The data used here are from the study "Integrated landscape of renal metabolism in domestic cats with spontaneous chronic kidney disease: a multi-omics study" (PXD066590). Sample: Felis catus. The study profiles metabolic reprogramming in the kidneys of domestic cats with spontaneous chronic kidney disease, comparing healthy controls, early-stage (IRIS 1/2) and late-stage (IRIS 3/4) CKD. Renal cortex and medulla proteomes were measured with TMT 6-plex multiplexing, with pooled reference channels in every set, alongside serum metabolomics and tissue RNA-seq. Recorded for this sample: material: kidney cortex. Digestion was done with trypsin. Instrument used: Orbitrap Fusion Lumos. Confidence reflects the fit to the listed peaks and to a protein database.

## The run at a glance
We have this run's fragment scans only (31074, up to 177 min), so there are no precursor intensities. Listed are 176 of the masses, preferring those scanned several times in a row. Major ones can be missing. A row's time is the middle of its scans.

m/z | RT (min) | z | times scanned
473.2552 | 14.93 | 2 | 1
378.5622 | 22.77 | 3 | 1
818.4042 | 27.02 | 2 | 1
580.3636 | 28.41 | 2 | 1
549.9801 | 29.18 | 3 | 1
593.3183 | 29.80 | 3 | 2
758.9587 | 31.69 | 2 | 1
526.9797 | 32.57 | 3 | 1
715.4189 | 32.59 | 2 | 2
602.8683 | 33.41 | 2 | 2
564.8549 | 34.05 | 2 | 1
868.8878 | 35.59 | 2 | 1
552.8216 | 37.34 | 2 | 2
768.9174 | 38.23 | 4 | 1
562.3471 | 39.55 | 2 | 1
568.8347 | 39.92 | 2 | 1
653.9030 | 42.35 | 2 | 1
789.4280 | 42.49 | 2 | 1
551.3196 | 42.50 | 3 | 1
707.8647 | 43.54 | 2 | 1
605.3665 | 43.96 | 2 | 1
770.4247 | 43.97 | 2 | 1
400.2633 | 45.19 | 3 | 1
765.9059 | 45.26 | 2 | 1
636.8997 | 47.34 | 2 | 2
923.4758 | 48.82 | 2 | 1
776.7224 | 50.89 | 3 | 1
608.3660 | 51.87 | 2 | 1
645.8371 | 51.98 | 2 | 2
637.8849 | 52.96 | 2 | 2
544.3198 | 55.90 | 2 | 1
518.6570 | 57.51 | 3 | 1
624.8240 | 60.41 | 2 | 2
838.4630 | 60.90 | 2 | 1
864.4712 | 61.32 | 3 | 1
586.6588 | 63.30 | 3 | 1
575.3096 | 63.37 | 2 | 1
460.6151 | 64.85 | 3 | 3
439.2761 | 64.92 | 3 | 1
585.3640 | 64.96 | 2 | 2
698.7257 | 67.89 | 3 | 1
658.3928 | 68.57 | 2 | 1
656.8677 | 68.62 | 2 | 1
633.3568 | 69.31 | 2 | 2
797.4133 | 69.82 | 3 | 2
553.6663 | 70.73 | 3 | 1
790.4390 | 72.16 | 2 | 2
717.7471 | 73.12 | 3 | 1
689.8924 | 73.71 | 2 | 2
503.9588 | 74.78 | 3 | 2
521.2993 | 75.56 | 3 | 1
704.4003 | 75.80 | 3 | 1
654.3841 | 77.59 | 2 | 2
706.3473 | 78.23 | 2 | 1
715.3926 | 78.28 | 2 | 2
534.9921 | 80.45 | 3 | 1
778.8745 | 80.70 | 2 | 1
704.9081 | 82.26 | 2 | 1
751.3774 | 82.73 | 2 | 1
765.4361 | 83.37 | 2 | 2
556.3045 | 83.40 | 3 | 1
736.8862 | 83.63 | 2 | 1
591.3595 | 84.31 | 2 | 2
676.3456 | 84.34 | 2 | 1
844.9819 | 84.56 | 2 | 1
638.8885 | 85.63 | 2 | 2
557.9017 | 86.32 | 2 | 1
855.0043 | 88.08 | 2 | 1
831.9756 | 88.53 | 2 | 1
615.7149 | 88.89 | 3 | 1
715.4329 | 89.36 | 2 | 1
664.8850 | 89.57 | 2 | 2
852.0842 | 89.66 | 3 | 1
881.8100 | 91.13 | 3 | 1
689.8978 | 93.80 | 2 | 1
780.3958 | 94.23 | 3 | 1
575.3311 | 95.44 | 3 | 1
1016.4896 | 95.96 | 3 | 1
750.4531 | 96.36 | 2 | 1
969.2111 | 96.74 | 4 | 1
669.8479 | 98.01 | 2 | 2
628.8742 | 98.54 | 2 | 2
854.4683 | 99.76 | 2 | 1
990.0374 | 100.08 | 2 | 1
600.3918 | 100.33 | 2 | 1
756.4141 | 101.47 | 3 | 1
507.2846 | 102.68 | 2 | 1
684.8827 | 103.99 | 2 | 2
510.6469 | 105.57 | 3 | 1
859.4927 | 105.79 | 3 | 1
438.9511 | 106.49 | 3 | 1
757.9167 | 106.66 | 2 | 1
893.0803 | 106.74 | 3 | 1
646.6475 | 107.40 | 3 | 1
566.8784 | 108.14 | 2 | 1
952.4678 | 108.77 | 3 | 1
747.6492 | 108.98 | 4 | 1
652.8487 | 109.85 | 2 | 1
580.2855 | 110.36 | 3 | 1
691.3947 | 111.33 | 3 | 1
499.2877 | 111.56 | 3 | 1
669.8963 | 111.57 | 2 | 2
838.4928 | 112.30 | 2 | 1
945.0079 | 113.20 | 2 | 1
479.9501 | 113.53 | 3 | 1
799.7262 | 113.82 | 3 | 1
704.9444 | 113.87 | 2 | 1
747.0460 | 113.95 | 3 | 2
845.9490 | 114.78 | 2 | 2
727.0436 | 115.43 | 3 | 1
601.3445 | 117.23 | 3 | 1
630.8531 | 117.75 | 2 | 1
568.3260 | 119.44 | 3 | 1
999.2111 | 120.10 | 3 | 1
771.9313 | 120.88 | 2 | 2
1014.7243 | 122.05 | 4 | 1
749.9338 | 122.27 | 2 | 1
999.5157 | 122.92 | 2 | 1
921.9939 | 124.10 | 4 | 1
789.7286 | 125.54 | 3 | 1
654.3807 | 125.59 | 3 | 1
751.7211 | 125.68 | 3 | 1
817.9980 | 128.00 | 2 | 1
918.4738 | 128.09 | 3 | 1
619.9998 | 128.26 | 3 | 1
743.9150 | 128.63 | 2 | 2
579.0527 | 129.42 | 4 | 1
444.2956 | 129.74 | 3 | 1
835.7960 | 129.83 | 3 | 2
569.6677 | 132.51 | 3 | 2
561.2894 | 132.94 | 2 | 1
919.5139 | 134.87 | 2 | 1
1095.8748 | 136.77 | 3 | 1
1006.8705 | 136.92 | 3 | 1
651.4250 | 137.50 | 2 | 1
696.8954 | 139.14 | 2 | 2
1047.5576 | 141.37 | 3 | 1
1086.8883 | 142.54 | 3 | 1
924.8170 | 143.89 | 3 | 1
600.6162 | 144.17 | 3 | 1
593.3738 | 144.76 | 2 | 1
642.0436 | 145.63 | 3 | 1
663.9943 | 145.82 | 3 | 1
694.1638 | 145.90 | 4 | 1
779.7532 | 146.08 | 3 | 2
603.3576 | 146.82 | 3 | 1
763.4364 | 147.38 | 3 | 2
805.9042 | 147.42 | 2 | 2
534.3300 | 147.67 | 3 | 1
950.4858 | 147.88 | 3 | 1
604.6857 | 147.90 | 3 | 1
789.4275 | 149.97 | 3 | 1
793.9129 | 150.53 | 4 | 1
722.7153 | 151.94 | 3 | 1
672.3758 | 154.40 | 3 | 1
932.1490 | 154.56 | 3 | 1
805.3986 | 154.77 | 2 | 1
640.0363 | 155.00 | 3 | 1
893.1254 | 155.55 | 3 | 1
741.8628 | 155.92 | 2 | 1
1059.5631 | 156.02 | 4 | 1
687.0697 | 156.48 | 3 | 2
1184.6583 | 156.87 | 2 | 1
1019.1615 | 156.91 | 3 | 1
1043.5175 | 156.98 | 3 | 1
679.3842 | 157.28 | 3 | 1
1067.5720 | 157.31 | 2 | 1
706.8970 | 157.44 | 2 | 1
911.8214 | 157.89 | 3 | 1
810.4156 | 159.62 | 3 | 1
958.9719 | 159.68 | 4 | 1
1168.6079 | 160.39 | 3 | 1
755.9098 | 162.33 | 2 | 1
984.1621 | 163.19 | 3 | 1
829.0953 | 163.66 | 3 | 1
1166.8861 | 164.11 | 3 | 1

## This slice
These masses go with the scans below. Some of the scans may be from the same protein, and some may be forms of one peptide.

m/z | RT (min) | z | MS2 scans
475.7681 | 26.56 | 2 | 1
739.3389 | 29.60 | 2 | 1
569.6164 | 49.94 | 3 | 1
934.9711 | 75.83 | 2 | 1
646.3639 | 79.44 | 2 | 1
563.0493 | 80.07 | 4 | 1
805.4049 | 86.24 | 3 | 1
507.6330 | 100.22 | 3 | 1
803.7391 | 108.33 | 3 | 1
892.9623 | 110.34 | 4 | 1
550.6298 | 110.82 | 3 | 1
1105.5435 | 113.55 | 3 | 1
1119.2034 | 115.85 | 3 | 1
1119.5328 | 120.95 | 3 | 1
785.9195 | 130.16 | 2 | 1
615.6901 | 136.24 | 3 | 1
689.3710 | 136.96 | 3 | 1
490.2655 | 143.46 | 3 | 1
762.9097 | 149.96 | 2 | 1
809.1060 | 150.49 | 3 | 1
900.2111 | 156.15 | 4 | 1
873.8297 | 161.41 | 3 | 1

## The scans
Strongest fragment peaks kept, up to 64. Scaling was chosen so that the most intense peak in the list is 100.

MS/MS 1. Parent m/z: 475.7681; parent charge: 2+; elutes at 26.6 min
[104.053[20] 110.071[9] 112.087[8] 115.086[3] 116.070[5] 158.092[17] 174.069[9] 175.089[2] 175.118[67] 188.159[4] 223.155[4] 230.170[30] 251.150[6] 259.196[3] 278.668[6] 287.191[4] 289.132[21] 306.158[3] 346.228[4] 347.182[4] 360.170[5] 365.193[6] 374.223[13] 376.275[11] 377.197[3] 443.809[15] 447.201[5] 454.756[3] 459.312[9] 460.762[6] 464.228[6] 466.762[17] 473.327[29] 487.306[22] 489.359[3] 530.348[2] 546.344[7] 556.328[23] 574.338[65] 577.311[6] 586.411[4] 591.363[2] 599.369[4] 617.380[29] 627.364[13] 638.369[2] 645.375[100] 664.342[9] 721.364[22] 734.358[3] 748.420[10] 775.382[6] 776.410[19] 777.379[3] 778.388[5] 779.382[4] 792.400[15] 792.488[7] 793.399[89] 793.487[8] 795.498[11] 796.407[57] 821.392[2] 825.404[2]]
ID: [+229.1629]-GSLSAMR
Confidence: confident, 99%
Also possible: none close
Fragment ions:
104.053  M immonium
112.087  R-NH3 immonium
158.092  y1-NH3
175.118  y1
230.170  tag ion
259.196  a1
287.191  b1
289.132  y2-NH3
306.158  y2
346.228  a2
360.170  y3-NH3
374.223  b2
377.197  y3
447.201  y4-NH3
459.312  a3
464.228  y4
466.762  precursor-H2O^2
487.306  b3
546.344  a4
556.328  b4-H2O
574.338  b4
577.311  y5
617.380  a5
627.364  b5-H2O
645.375  b5
664.342  y6
748.420  a6
776.410  b6

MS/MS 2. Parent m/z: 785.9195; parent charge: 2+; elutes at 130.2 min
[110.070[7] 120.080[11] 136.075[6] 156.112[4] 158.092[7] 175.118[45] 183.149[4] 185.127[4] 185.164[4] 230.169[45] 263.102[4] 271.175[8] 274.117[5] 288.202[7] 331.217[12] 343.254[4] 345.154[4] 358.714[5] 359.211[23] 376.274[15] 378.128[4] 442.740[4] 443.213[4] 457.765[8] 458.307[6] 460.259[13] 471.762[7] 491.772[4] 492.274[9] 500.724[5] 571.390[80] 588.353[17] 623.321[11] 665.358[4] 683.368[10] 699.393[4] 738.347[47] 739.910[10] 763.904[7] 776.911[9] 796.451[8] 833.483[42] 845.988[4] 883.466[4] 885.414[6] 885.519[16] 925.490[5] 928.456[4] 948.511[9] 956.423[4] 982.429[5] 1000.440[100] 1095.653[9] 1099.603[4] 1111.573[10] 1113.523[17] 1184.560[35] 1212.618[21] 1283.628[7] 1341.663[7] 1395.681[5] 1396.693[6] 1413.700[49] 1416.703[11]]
ID: [+229.1629]-ETYDFDIAVIR
Confidence: confident, 99%
Also possible: none close
Fragment ions:
120.080  F immonium
136.075  Y immonium
158.092  y1-NH3
175.118  y1
185.127  IA internal
230.169  tag ion
263.102  DF internal
271.175  y2-NH3
288.202  y2
331.217  a1
359.211  b1
378.128  DFD internal
458.307  y4
460.259  b2
571.390  y5
623.321  b3
738.347  b4
776.911  precursor-H2O^2
833.483  y7
885.414  b5
948.511  y8
982.429  b6-H2O
1000.440  b6
1111.573  y9
1113.523  b7
1184.560  b8
1212.618  y10
1283.628  b9

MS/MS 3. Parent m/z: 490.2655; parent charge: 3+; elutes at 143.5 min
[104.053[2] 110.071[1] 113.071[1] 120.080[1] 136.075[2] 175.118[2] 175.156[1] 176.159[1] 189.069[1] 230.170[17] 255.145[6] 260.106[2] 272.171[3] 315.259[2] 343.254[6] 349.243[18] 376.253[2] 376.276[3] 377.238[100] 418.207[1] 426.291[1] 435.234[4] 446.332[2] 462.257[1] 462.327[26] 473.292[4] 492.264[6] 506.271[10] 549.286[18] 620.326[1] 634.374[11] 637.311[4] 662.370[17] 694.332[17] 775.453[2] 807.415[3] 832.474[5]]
ID: [+229.1629]-FDGILGMAYPR
Confidence: confident, 99%
Also possible: none close
Fragment ions:
104.053  M immonium
120.080  F immonium
136.075  Y immonium
175.118  y1
189.069  GM internal
230.170  tag ion
255.145  y2-NH3
260.106  GMA internal
272.171  y2
349.243  a1
377.238  b1
418.207  y3-NH3
435.234  y3
492.264  b2
506.271  y4
549.286  b3
634.374  a4
637.311  y5
662.370  b4
694.332  y6
775.453  b5
807.415  y7
832.474  b6

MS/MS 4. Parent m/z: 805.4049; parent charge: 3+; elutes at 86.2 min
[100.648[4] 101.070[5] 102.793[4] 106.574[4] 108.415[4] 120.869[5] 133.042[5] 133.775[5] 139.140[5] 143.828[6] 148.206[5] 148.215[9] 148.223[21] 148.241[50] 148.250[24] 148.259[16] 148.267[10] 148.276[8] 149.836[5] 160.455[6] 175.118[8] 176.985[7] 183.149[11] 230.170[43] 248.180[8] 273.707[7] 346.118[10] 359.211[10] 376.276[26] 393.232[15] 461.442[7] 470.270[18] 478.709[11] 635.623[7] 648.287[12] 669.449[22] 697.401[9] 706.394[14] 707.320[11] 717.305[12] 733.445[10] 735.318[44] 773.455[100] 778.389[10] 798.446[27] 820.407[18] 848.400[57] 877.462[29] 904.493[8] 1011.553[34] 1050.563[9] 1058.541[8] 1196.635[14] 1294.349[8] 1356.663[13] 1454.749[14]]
ID: [+229.1629]-EEC[+57.0215]SIPIC[+57.0215]GQGGVTVQPTPR
Confidence: confident, 99%
Also possible: none close
Fragment ions:
101.070  Q immonium
133.042  C(cam) immonium
175.118  y1
230.170  tag ion
346.118  C[+57.0215]GQ internal
359.211  b1
470.270  y4
648.287  b3
697.401  y6
707.320  a4
717.305  b4-H2O
735.318  b4
798.446  y7
820.407  a5
848.400  b5
1011.553  y10
1058.541  b7
1196.635  y12
1356.663  y13

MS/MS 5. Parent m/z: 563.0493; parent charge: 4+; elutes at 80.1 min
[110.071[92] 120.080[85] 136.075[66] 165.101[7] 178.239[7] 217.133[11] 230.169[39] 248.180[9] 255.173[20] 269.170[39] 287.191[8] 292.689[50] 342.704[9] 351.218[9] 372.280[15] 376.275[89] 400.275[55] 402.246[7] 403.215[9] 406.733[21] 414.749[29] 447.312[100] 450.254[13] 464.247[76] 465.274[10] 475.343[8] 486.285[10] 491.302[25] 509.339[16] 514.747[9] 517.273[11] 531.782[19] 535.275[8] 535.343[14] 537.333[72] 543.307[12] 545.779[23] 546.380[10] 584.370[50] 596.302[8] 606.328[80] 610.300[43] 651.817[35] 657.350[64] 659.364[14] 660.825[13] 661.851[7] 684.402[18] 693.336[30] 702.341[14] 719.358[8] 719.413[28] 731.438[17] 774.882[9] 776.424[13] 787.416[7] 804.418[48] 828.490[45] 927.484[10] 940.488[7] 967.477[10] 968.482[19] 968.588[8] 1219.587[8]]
ID: [+229.1629]-GIHFQDYETTPFHAK[+229.1629]
Confidence: confident, 99%
Also possible: none close
Fragment ions:
110.071  H immonium
120.080  F immonium
136.075  Y immonium
230.169  tag ion
269.170  b3^2
287.191  b1
292.689  y3^2
342.704  b4^2
372.280  a2
376.275  y1
400.275  b2
406.733  b5^2
414.749  y5^2
447.312  y2
464.247  b6^2
465.274  y6^2
509.339  a3
537.333  b3
545.779  b7^2
584.370  y3
610.300  b8^2
651.817  b9-H2O^2
660.825  b9^2
661.851  y9^2
684.402  b4
702.341  b10-H2O^2
719.358  y10^2
731.438  y4
774.882  y11-NH3^2
828.490  y5
927.484  b6
1219.587  b8

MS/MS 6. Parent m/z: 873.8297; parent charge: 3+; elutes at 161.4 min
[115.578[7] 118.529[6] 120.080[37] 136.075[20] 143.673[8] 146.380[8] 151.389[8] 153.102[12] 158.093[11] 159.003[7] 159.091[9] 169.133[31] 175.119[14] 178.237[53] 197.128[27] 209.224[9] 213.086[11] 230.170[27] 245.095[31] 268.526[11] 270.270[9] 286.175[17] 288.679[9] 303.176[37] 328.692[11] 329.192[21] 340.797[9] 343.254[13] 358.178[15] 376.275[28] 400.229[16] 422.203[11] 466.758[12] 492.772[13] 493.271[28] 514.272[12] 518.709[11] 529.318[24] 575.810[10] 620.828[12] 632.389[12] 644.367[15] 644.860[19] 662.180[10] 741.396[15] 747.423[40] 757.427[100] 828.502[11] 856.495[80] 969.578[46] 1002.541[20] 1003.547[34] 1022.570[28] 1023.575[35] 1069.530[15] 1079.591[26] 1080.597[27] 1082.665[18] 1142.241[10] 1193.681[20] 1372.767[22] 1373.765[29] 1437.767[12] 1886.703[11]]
ID: [+229.1629]-ALDLDVLLTPM[+15.9949]LGPALNLNAPGR
Confidence: confident, 98%
Also possible: none close
Fragment ions:
158.093  y1-NH3
175.119  y1
230.170  tag ion
329.192  y3
358.178  PM[+15.9949]L internal
400.229  y4
514.272  y5
529.318  b3
741.396  y7
757.427  b5
828.502  a6
856.495  b6
969.578  b7
1022.570  y10
1023.575  y10+i
1079.591  y11
1080.597  y11+i
1082.665  b8
1372.767  y14-CH4SO
1373.765  y14-CH4SO+i

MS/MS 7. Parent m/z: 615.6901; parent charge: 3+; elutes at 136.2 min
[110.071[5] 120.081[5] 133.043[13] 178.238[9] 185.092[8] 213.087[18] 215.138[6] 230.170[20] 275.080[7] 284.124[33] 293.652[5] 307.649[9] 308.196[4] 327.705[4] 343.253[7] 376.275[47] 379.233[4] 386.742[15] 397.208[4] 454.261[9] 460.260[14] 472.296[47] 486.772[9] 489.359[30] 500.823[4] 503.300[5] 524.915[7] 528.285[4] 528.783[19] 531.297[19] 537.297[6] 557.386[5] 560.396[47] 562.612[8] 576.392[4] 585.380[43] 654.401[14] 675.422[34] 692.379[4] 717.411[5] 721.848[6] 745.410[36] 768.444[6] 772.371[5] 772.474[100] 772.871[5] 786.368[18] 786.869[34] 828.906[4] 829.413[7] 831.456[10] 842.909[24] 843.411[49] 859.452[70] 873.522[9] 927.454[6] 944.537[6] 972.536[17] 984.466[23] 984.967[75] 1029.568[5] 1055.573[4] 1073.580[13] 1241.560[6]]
ID: [+229.1629]-LEIC[+57.0215]NLTPDALK[+229.1629]
Confidence: confident, 99%
Also possible: none close
Fragment ions:
133.043  C(cam) immonium
185.092  PD-CO internal
213.087  PD internal
215.138  LT internal
230.170  tag ion
275.080  C[+57.0215]N internal
284.124  PDA internal
343.253  b1
376.275  y1
386.742  y5^2
397.208  PDAL internal
472.296  b2
489.359  y2
557.386  a3
560.396  y3
585.380  b3
675.422  y4
717.411  a4
745.410  b4
772.474  y5
831.456  a5
859.452  b5
873.522  y6
944.537  a6
972.536  b6
1055.573  b7-H2O
1073.580  b7

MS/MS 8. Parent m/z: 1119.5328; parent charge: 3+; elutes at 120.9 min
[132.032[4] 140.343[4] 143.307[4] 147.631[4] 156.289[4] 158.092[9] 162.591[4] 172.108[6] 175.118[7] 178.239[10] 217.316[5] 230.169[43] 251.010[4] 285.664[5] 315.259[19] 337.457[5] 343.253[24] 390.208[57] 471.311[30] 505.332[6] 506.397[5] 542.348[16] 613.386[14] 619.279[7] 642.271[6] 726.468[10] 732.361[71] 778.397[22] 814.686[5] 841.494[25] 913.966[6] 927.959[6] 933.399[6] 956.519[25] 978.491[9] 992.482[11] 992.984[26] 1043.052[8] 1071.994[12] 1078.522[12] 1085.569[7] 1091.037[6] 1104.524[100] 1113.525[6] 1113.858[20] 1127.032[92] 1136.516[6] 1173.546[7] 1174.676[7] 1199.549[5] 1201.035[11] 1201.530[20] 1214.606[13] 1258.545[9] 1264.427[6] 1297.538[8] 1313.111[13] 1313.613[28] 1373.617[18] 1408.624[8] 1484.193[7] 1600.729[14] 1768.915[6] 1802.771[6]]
ID: [+229.1629]-LQAALDDEEAGGRPAMEPGN[+0.9840]GSLDLGGDSAGR
Confidence: confident, 99%
Also possible: none close
Fragment ions:
158.092  y1-NH3
175.118  y1
230.169  tag ion
315.259  a1
343.253  b1
390.208  y4
471.311  b2
542.348  b3
613.386  b4
619.279  y7
726.468  b5
732.361  y8
778.397  b13^2
841.494  b6
927.959  b16^2
956.519  b7
992.482  b17^2
992.984  b17^2+i
1071.994  y23^2
1085.569  b8
1104.524  y12
1113.525  precursor-H2O^3
1113.858  precursor-NH3^3
1127.032  b20^2
1136.516  y24^2
1201.035  y25^2
1201.530  y13-H2O
1214.606  b9
1258.545  y26^2
1313.111  b24^2
1313.613  b24^2+i
1373.617  y15
1484.193  b28^2

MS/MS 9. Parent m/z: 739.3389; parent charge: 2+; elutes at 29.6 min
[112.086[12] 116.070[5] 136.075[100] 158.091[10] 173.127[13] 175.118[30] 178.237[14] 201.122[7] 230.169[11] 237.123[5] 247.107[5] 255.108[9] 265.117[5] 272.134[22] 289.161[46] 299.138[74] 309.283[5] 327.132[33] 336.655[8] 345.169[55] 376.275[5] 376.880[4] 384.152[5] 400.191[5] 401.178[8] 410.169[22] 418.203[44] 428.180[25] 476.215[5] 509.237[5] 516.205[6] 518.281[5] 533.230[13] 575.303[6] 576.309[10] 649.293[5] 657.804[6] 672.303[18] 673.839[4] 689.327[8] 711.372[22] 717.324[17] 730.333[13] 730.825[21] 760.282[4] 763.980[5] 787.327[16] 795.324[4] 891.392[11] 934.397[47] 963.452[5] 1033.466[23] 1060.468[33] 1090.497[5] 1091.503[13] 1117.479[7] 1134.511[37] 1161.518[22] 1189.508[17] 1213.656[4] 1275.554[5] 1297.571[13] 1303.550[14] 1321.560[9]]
ID: YYTVFDRDENR
Confidence: confident, 99%
Also possible: none close
Fragment ions:
112.086  R-NH3 immonium
136.075  Y immonium
158.091  y1-NH3
173.127  TV-CO internal
175.118  y1
201.122  TV internal
237.123  YT-CO internal
247.107  YT-H2O internal
265.117  YT internal
272.134  y2-NH3
289.161  y2
299.138  a2
327.132  b2
336.655  y5-NH3^2
345.169  y5^2
400.191  y3-H2O
401.178  y3-NH3
410.169  b3-H2O
418.203  y3
428.180  b3
476.215  y7^2
509.237  b4-H2O
516.205  y4-NH3
533.230  y4
649.293  y10-NH3^2
657.804  y10^2
672.303  y5-NH3
689.327  y5
730.333  precursor-H2O^2
730.825  precursor-NH3^2
787.327  y6-NH3
934.397  y7-NH3
1033.466  y8-NH3
1060.468  b8
1134.511  y9-NH3
1161.518  a9
1189.508  b9
1275.554  a10
1297.571  y10-NH3
1303.550  b10

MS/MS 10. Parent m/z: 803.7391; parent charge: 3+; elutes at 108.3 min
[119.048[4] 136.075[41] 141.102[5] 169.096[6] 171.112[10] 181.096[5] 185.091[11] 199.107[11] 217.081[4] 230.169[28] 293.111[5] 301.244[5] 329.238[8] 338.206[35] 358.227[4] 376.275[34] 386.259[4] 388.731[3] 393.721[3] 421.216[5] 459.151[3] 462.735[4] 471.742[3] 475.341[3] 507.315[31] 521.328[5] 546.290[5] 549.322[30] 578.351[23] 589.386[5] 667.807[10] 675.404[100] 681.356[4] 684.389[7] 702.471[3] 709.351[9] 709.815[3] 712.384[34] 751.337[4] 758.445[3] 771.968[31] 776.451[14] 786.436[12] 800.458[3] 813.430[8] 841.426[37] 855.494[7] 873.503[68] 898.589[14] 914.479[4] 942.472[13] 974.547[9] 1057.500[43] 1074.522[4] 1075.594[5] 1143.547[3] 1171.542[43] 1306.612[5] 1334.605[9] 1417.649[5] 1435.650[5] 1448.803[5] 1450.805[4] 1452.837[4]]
ID: [+229.1629]-VGYYETDNYTTPTPAMK[+229.1629]
Confidence: confident, 99%
Also possible: none close
Fragment ions:
136.075  Y immonium
141.102  PA-CO internal
169.096  PA internal
171.112  TP-CO internal
181.096  TP-H2O internal
199.107  TP internal
217.081  TD internal
230.169  tag ion
293.111  YE internal
301.244  a1
329.238  b1
338.206  y4^2
376.275  y1
386.259  b2
388.731  y5^2
507.315  y2
521.328  a3
549.322  b3
578.351  y3
675.404  y4
684.389  a4
712.384  b4
758.445  y5-H2O
776.451  y5
813.430  a5
841.426  b5
855.494  y6-H2O
873.503  y6
914.479  a6
942.472  b6
974.547  y7
1057.500  b7
1075.594  y8
1143.547  a8
1171.542  b8
1306.612  a9
1334.605  b9
1417.649  b10-H2O
1435.650  b10
Another precursor seems to contribute: [+229.1629]-QMGYPVLNVK[+229.1629] (2+, m/z 803.97): y2 475.341, b3 546.290, y3 589.386, y4 702.471, b4 709.351, y6 898.589

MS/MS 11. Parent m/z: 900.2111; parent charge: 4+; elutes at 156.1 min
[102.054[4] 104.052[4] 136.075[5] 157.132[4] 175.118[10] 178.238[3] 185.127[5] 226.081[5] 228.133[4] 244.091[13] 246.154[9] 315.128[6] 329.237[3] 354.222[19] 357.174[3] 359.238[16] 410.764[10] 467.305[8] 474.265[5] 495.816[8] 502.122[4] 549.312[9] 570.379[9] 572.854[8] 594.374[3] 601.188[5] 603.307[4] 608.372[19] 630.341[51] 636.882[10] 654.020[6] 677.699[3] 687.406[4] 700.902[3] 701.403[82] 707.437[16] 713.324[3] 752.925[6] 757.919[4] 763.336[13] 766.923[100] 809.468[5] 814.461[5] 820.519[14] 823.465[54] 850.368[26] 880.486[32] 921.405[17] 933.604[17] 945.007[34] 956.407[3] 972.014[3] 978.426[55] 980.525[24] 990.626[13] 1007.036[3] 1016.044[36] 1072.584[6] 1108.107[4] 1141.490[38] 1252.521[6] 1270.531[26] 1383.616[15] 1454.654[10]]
ID: [+229.1629]-VLGAHILGPGAGEMINEAALALEYGASC[+57.0215]EDIAR
Confidence: confident, 99%
Also possible: none close
Fragment ions:
102.054  E immonium
104.052  M immonium
136.075  Y immonium
157.132  AL-CO internal
175.118  y1
185.127  AL internal
226.081  NE-H2O internal
228.133  IN internal
244.091  NE internal
246.154  y2
315.128  NEA internal
329.237  b1
354.222  b5^2
357.174  INE internal
359.238  y3
410.764  b6^2
467.305  b7^2
474.265  y4
495.816  b8^2
570.379  b4
572.854  b10^2
603.307  y5
608.372  b11^2
636.882  b12^2
701.403  b13^2
707.437  b5
757.919  b14-H2O^2
763.336  y6
766.923  b14^2
814.461  b15-H2O^2
820.519  b6
823.465  b15^2
850.368  y7
880.486  b16^2
921.405  y8
933.604  b7
945.007  b17^2
972.014  b18-NH3^2
978.426  y9
980.525  b18^2
990.626  b8
1007.036  b19-H2O^2
1016.044  b19^2
1072.584  b20^2
1108.107  b21^2
1141.490  y10
1252.521  y11-H2O
1270.531  y11
1383.616  y12
1454.654  y13

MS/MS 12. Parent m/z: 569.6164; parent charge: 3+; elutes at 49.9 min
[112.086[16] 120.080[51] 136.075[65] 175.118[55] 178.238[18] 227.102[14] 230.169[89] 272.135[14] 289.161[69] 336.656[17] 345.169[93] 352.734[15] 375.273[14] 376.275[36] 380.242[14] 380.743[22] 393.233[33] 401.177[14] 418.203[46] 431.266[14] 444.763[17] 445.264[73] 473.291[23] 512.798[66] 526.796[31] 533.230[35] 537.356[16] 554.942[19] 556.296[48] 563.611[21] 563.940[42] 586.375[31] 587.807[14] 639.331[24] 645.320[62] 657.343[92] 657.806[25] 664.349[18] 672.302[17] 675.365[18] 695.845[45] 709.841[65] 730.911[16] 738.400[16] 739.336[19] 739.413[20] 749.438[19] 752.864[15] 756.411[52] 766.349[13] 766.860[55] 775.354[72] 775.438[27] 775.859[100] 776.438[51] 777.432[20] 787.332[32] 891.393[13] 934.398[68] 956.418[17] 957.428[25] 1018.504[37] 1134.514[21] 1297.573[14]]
Compared with scan 9, this peptide measures about 229.16 Da heavier. Recurring here: that scan's y1, y2, y3, y4, y5^2 and y10^2. Moved by the same mass: that scan's b2 to 556.296, b3 to 657.343.
ID: [+229.1629]-YYTVFDRDENR
Confidence: confident, 99%
Also possible: none close
Fragment ions:
112.086  R-NH3 immonium
120.080  F immonium
136.075  Y immonium
175.118  y1
230.169  tag ion
272.135  y2-NH3
289.161  y2
336.656  y5-NH3^2
345.169  y5^2
393.233  b1
401.177  y3-NH3
418.203  y3
533.230  y4
556.296  b2
563.611  precursor-H2O^3
563.940  precursor-NH3^3
587.807  b7^2
639.331  b3-H2O
645.320  b8^2
657.343  b3
657.806  y10^2
672.302  y5-NH3
709.841  b9^2
738.400  b4-H2O
756.411  b4
766.860  b10^2
787.332  y6-NH3
934.398  y7-NH3
1018.504  b6
1134.514  y9-NH3
1297.573  y10-NH3

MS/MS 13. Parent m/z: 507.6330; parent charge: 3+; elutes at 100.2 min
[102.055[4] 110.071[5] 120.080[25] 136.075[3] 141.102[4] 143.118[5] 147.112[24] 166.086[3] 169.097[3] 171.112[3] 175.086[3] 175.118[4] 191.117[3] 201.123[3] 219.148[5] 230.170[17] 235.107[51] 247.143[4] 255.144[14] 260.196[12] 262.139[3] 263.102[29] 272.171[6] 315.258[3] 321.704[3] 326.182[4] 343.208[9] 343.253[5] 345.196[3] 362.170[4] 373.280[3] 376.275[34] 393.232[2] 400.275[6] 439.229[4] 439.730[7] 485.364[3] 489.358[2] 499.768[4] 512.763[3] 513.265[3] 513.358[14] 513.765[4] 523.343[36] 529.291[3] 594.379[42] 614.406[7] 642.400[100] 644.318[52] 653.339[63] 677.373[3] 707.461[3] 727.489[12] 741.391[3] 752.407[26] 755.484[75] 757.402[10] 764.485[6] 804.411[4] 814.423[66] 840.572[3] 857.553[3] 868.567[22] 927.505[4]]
ID: [+229.1629]-NGQDLGIAFK[+229.1629]
Confidence: confident, 99%
Also possible: none close
Fragment ions:
120.080  F immonium
230.170  tag ion
376.275  y1
393.232  y9^3
523.343  y2
529.291  b3
594.379  y3
644.318  b4
707.461  y4
757.402  b5
764.485  y5
814.423  b6
927.505  b7

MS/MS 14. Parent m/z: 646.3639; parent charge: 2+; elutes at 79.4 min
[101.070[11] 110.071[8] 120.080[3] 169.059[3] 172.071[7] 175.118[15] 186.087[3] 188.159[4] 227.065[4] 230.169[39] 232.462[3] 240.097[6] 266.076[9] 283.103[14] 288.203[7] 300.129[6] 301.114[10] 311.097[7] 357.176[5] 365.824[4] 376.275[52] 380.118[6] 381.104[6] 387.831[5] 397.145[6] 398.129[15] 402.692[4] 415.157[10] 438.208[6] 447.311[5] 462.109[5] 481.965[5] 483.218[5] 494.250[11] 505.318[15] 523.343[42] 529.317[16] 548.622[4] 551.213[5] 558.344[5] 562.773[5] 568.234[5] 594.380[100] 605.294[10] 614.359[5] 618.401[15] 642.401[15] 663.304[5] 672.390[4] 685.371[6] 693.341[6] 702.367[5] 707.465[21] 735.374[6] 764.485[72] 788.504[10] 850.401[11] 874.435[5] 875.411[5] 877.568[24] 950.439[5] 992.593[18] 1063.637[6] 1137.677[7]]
Compared with scan 13, the neutral mass is about 229.16 Da lighter. Shared peaks include that scan's y1, y2, y3, y4 and y5. Shifted by that mass: that scan's b3 to 300.129, b4 to 415.157.
ID: NGQDLGIAFK[+229.1629]
Confidence: confident, 99%
Also possible: none close
Fragment ions:
101.070  Q immonium
120.080  F immonium
172.071  b2
186.087  GQ internal
230.169  tag ion
283.103  b3-NH3
300.129  b3
301.114  GQD internal
357.176  QDL internal
376.275  y1
397.145  b4-H2O
398.129  b4-NH3
415.157  b4
523.343  y2
568.234  b6-NH3
594.380  y3
707.465  y4
764.485  y5
877.568  y6
992.593  y7

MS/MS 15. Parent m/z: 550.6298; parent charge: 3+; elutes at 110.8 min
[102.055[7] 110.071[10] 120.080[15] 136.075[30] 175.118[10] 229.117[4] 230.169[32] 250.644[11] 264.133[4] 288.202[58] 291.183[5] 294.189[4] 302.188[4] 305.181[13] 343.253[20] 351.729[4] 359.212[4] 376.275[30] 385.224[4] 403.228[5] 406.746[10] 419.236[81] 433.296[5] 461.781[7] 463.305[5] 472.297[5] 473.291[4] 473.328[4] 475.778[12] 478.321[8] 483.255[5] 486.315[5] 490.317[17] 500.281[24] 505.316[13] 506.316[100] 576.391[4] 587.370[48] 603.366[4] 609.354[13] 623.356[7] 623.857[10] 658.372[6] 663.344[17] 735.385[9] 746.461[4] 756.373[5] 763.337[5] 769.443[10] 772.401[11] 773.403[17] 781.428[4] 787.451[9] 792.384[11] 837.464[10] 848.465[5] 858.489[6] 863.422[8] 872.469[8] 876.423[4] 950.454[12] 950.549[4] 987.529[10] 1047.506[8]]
ID: [+229.1629]-LYPPSAEYPDLR
Confidence: confident, 99%
Also possible: none close
Fragment ions:
102.055  E immonium
136.075  Y immonium
175.118  y1
229.117  DL internal
230.169  tag ion
250.644  y4^2
288.202  y2
343.253  b1
403.228  y3
478.321  a2
483.255  y4-NH3
500.281  y4
506.316  b2
603.366  b3
663.344  y5
769.443  b5-H2O
787.451  b5
792.384  y6
858.489  b6
863.422  y7
950.454  y8
987.529  b7
1047.506  y9

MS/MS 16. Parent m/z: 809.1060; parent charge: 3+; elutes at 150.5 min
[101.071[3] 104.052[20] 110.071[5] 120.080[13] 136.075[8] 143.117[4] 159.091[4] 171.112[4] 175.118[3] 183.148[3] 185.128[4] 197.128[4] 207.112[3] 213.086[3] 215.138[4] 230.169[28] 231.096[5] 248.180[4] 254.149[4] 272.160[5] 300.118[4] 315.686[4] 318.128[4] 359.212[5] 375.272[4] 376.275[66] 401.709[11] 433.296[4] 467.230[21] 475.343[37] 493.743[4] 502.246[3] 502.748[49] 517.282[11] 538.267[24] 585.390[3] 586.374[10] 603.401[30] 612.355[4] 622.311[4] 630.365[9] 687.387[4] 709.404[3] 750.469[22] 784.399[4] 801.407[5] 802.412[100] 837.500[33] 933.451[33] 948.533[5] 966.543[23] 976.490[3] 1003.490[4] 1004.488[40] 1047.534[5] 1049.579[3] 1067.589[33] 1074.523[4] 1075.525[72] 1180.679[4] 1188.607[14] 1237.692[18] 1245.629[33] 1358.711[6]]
ID: [+229.1629]-EGTIGDMAALGITESFQVK[+229.1629]
Confidence: confident, 99%
Also possible: none close
Fragment ions:
101.071  Q immonium
104.052  M immonium
120.080  F immonium
143.117  IG-CO internal
171.112  IG internal
185.128  AL internal
197.128  TI-H2O internal
213.086  TE-H2O internal
215.138  TI internal
230.169  tag ion
231.096  TE internal
254.149  GTI-H2O internal
272.160  GTI internal
300.118  TES-H2O internal
318.128  TES internal
359.212  b1
376.275  y1
475.343  y2
517.282  b3
585.390  y3-H2O
586.374  y3-NH3
603.401  y3
612.355  b4-H2O
630.365  b4
687.387  b5
750.469  y4
784.399  b6-H2O
802.412  b6
837.500  y5
933.451  b7
948.533  y6-H2O
966.543  y6
976.490  a8
1004.488  b8
1047.534  a9
1049.579  y7-H2O
1067.589  y7
1075.525  b9
1180.679  y8
1188.607  b10
1237.692  y9
1245.629  b11
1358.711  b12

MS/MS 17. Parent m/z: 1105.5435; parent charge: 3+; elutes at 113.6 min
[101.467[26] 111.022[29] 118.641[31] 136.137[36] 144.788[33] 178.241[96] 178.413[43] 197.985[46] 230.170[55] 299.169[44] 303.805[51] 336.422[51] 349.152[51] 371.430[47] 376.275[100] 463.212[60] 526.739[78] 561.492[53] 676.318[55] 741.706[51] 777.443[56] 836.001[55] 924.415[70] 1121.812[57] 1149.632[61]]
ID: [+229.1629]-HQGPC[+57.0215]DQPLSPC[+57.0215]LGVQC[+57.0215]PFGAAC[+57.0215]AVK[+229.1629] as its M+2 isotope
Confidence: possible, 60%
Also possible: none close
Fragment ions:
230.170  tag ion
376.275  y1
526.739  b7^2
777.443  y5
924.415  b6
1149.632  y9

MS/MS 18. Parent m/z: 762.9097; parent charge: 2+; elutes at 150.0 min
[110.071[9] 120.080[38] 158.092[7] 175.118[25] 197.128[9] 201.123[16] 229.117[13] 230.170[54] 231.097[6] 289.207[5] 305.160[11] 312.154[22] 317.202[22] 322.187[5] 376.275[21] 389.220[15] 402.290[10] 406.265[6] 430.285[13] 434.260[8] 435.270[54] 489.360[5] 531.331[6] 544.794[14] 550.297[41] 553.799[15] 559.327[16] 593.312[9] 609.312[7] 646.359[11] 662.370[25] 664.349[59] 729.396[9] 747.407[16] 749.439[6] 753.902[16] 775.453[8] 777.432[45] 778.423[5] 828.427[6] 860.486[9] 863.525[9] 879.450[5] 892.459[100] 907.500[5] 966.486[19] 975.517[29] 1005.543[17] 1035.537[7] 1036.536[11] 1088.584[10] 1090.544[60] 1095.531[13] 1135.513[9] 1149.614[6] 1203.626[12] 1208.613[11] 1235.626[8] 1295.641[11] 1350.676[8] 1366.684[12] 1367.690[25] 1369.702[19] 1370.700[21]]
ID: [+229.1629]-SIESTLDDLFR
Confidence: confident, 99%
Also possible: none close
Fragment ions:
120.080  F immonium
158.092  y1-NH3
175.118  y1
201.123  LD-CO internal
229.117  LD internal
230.170  tag ion
289.207  a1
305.160  y2-NH3
317.202  b1
322.187  y2
402.290  a2
430.285  b2
435.270  y3
531.331  a3
550.297  y4
559.327  b3
646.359  b4
729.396  b5-H2O
747.407  b5
753.902  precursor-H2O^2
860.486  b6
879.450  y7
966.486  y8
975.517  b7
1090.544  b8
1095.531  y9
1203.626  b9
1208.613  y10

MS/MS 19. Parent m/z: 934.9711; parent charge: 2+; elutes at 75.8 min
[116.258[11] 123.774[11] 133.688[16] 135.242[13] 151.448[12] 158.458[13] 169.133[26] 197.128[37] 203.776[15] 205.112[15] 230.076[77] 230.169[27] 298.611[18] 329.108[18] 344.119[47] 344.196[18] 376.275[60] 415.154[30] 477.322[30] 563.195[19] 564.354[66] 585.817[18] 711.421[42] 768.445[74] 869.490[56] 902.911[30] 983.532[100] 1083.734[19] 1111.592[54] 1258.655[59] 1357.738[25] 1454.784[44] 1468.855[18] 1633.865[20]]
ID: NDNAPVFQNTGFSTK[+229.1629]
Confidence: confident, 99%
Also possible: none close
Fragment ions:
169.133  PV-CO internal
197.128  PV internal
230.076  b2
230.169  tag ion
344.119  b3
344.196  PVF internal
376.275  y1
415.154  b4
477.322  y2
564.354  y3
711.421  y4
768.445  y5
869.490  y6
983.532  y7
1111.592  y8
1258.655  y9
1357.738  y10
1454.784  y11

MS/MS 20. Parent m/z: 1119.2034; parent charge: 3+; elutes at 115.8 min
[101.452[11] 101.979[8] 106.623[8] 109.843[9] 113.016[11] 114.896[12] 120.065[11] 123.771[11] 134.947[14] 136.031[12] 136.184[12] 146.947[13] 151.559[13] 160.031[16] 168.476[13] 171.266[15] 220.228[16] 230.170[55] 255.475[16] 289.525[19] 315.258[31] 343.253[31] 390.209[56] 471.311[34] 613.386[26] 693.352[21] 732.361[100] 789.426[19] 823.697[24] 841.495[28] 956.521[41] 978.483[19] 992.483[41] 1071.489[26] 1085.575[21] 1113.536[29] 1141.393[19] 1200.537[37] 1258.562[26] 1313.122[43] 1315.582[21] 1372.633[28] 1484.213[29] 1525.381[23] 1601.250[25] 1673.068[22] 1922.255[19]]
Against scan 8, the neutral mass is about 0.99 Da lighter. Shared peaks include scan 8's b2, b4, b6, b7, b8, b17^2, y4 and y8. Shifted by that mass, divided by the ion's charge: that scan's y15 to 1372.633, y23^2 to 1071.489, y25^2 to 1200.537.
ID: [+229.1629]-LQAALDDEEAGGRPAMEPGNGSLDLGGDSAGR
Confidence: probable, 90%
Also possible: none close
Fragment ions:
230.170  tag ion
315.258  a1
343.253  b1
390.209  y4
471.311  b2
613.386  b4
732.361  y8
841.495  b6
956.521  b7
992.483  b17^2
1071.489  y23^2
1085.575  b8
1113.536  precursor-NH3^3
1200.537  y25^2
1258.562  y14-NH3
1372.633  y15

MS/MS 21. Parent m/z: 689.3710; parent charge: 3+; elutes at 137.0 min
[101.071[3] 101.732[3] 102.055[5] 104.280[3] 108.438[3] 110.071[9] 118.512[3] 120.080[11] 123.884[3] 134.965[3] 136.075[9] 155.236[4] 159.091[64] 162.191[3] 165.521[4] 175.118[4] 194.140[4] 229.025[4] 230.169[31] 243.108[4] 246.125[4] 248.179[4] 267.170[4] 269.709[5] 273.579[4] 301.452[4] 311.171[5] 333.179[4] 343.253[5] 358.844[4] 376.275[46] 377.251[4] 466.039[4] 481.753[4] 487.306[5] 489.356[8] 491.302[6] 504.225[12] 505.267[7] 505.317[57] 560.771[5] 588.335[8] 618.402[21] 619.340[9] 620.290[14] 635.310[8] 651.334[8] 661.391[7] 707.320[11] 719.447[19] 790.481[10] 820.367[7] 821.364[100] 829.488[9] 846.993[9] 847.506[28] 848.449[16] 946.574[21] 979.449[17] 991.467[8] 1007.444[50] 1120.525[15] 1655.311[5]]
ID: [+229.1629]-GSMDSNWIVGATLEK[+229.1629]
Confidence: confident, 99%
Also possible: none close
Fragment ions:
102.055  E immonium
159.091  W immonium
230.169  tag ion
376.275  y1
487.306  y2-H2O
505.267  b3
505.317  y2
618.402  y3
620.290  b4
707.320  b5
719.447  y4
790.481  y5
821.364  b6
829.488  y6-H2O
847.506  y6
946.574  y7
979.449  a7
1007.444  b7
1120.525  b8

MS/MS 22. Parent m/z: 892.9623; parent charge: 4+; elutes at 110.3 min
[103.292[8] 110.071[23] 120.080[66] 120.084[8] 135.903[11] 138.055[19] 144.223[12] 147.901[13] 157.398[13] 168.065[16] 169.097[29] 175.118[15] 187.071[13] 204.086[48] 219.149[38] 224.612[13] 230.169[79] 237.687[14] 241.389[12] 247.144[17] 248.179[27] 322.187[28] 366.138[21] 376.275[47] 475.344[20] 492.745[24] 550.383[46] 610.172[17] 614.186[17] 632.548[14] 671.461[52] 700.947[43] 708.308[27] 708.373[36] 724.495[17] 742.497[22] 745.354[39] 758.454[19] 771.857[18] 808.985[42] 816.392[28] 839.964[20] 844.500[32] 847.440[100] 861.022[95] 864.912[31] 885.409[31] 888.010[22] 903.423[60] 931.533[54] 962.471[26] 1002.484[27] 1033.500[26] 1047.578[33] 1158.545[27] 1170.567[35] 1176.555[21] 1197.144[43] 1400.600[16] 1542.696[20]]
ID: [+229.1629]-AEEGEASVSSPAMTMSSATDSVDK[+229.1629]APVVK[+229.1629]
Confidence: confident, 99%
Also possible: none close
Fragment ions:
230.169  tag ion
376.275  y1
475.344  y2
550.383  y6^2
671.461  y4
700.947  y9^2
742.497  y5
745.354  b5
758.454  y10^2
808.985  y11^2
816.392  b6
844.500  y12^2
885.409  b7-H2O
888.010  y13^2
903.423  b7
931.533  y14^2
1002.484  b8
1047.578  y16^2
1158.545  b10-H2O
1176.555  b10
1197.144  y19^2

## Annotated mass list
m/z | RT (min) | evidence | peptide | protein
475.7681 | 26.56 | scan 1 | [+229.1629]-GSLSAMR | GSTK1
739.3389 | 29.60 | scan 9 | YYTVFDRDENR | Cathepsin D (A0ABI7W5T3)
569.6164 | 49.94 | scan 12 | [+229.1629]-YYTVFDRDENR | Cathepsin D (A0ABI7W5T3)
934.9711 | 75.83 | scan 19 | NDNAPVFQNTGFSTK[+229.1629] | CDHR2
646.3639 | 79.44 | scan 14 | NGQDLGIAFK[+229.1629] | HNRNPU
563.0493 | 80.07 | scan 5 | [+229.1629]-GIHFQDYETTPFHAK[+229.1629] | HIBADH
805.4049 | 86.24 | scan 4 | [+229.1629]-EEC[+57.0215]SIPIC[+57.0215]GQGGVTVQPTPR | Prothrombin (A0ABI7XSQ2)
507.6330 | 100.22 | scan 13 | [+229.1629]-NGQDLGIAFK[+229.1629] | HNRNPU
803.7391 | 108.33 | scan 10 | [+229.1629]-VGYYETDNYTTPTPAMK[+229.1629] | FAAH
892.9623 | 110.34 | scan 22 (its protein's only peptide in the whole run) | [+229.1629]-AEEGEASVSSPAMTMSSATDSVDK[+229.1629]APVVK[+229.1629] | Putative monooxygenase p33MONOX (A0ABI7ZMU5) (rests on one peptide)
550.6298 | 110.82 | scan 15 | [+229.1629]-LYPPSAEYPDLR | CKMT1B
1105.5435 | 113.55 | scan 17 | [+229.1629]-HQGPC[+57.0215]DQPLSPC[+57.0215]LGVQC[+57.0215]PFGAAC[+57.0215]AVK[+229.1629] as its M+2 isotope (uncertain) | AGRN, if the peptide is right
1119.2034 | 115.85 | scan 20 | [+229.1629]-LQAALDDEEAGGRPAMEPGNGSLDLGGDSAGR | HNRNPU
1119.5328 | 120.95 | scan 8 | [+229.1629]-LQAALDDEEAGGRPAMEPGN[+0.9840]GSLDLGGDSAGR | HNRNPU
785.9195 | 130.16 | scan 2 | [+229.1629]-ETYDFDIAVIR | F10
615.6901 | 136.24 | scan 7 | [+229.1629]-LEIC[+57.0215]NLTPDALK[+229.1629] | IARS1
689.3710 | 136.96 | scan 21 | [+229.1629]-GSMDSNWIVGATLEK[+229.1629] | TOMM40
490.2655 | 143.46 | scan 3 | [+229.1629]-FDGILGMAYPR | Cathepsin D (A0ABI7W5T3)
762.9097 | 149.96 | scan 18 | [+229.1629]-SIESTLDDLFR | AGRN
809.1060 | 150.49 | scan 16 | [+229.1629]-EGTIGDMAALGITESFQVK[+229.1629] | CCT2
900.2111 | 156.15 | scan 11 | [+229.1629]-VLGAHILGPGAGEMINEAALALEYGASC[+57.0215]EDIAR | DLD
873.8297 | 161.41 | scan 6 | [+229.1629]-ALDLDVLLTPM[+15.9949]LGPALNLNAPGR | FAAH

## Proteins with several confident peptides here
- Scans 3, 9 and 12: 2 peptides of Cathepsin D (A0ABI7W5T3). These scans cover residues 192-202 and 390-400 of its 409 residues.
- Scans 6 and 10: 2 peptides of fatty acid amide hydrolase (FAAH, A0ABI8A8D0). These scans cover residues 412-428 and 549-571 of its 664 residues.
- Scans 8, 13, 14 and 20: 2 peptides of Uncharacterized protein (HNRNPU, A0ABI7WLZ7). These scans cover residues 38-69 and 405-414 of its 814 residues.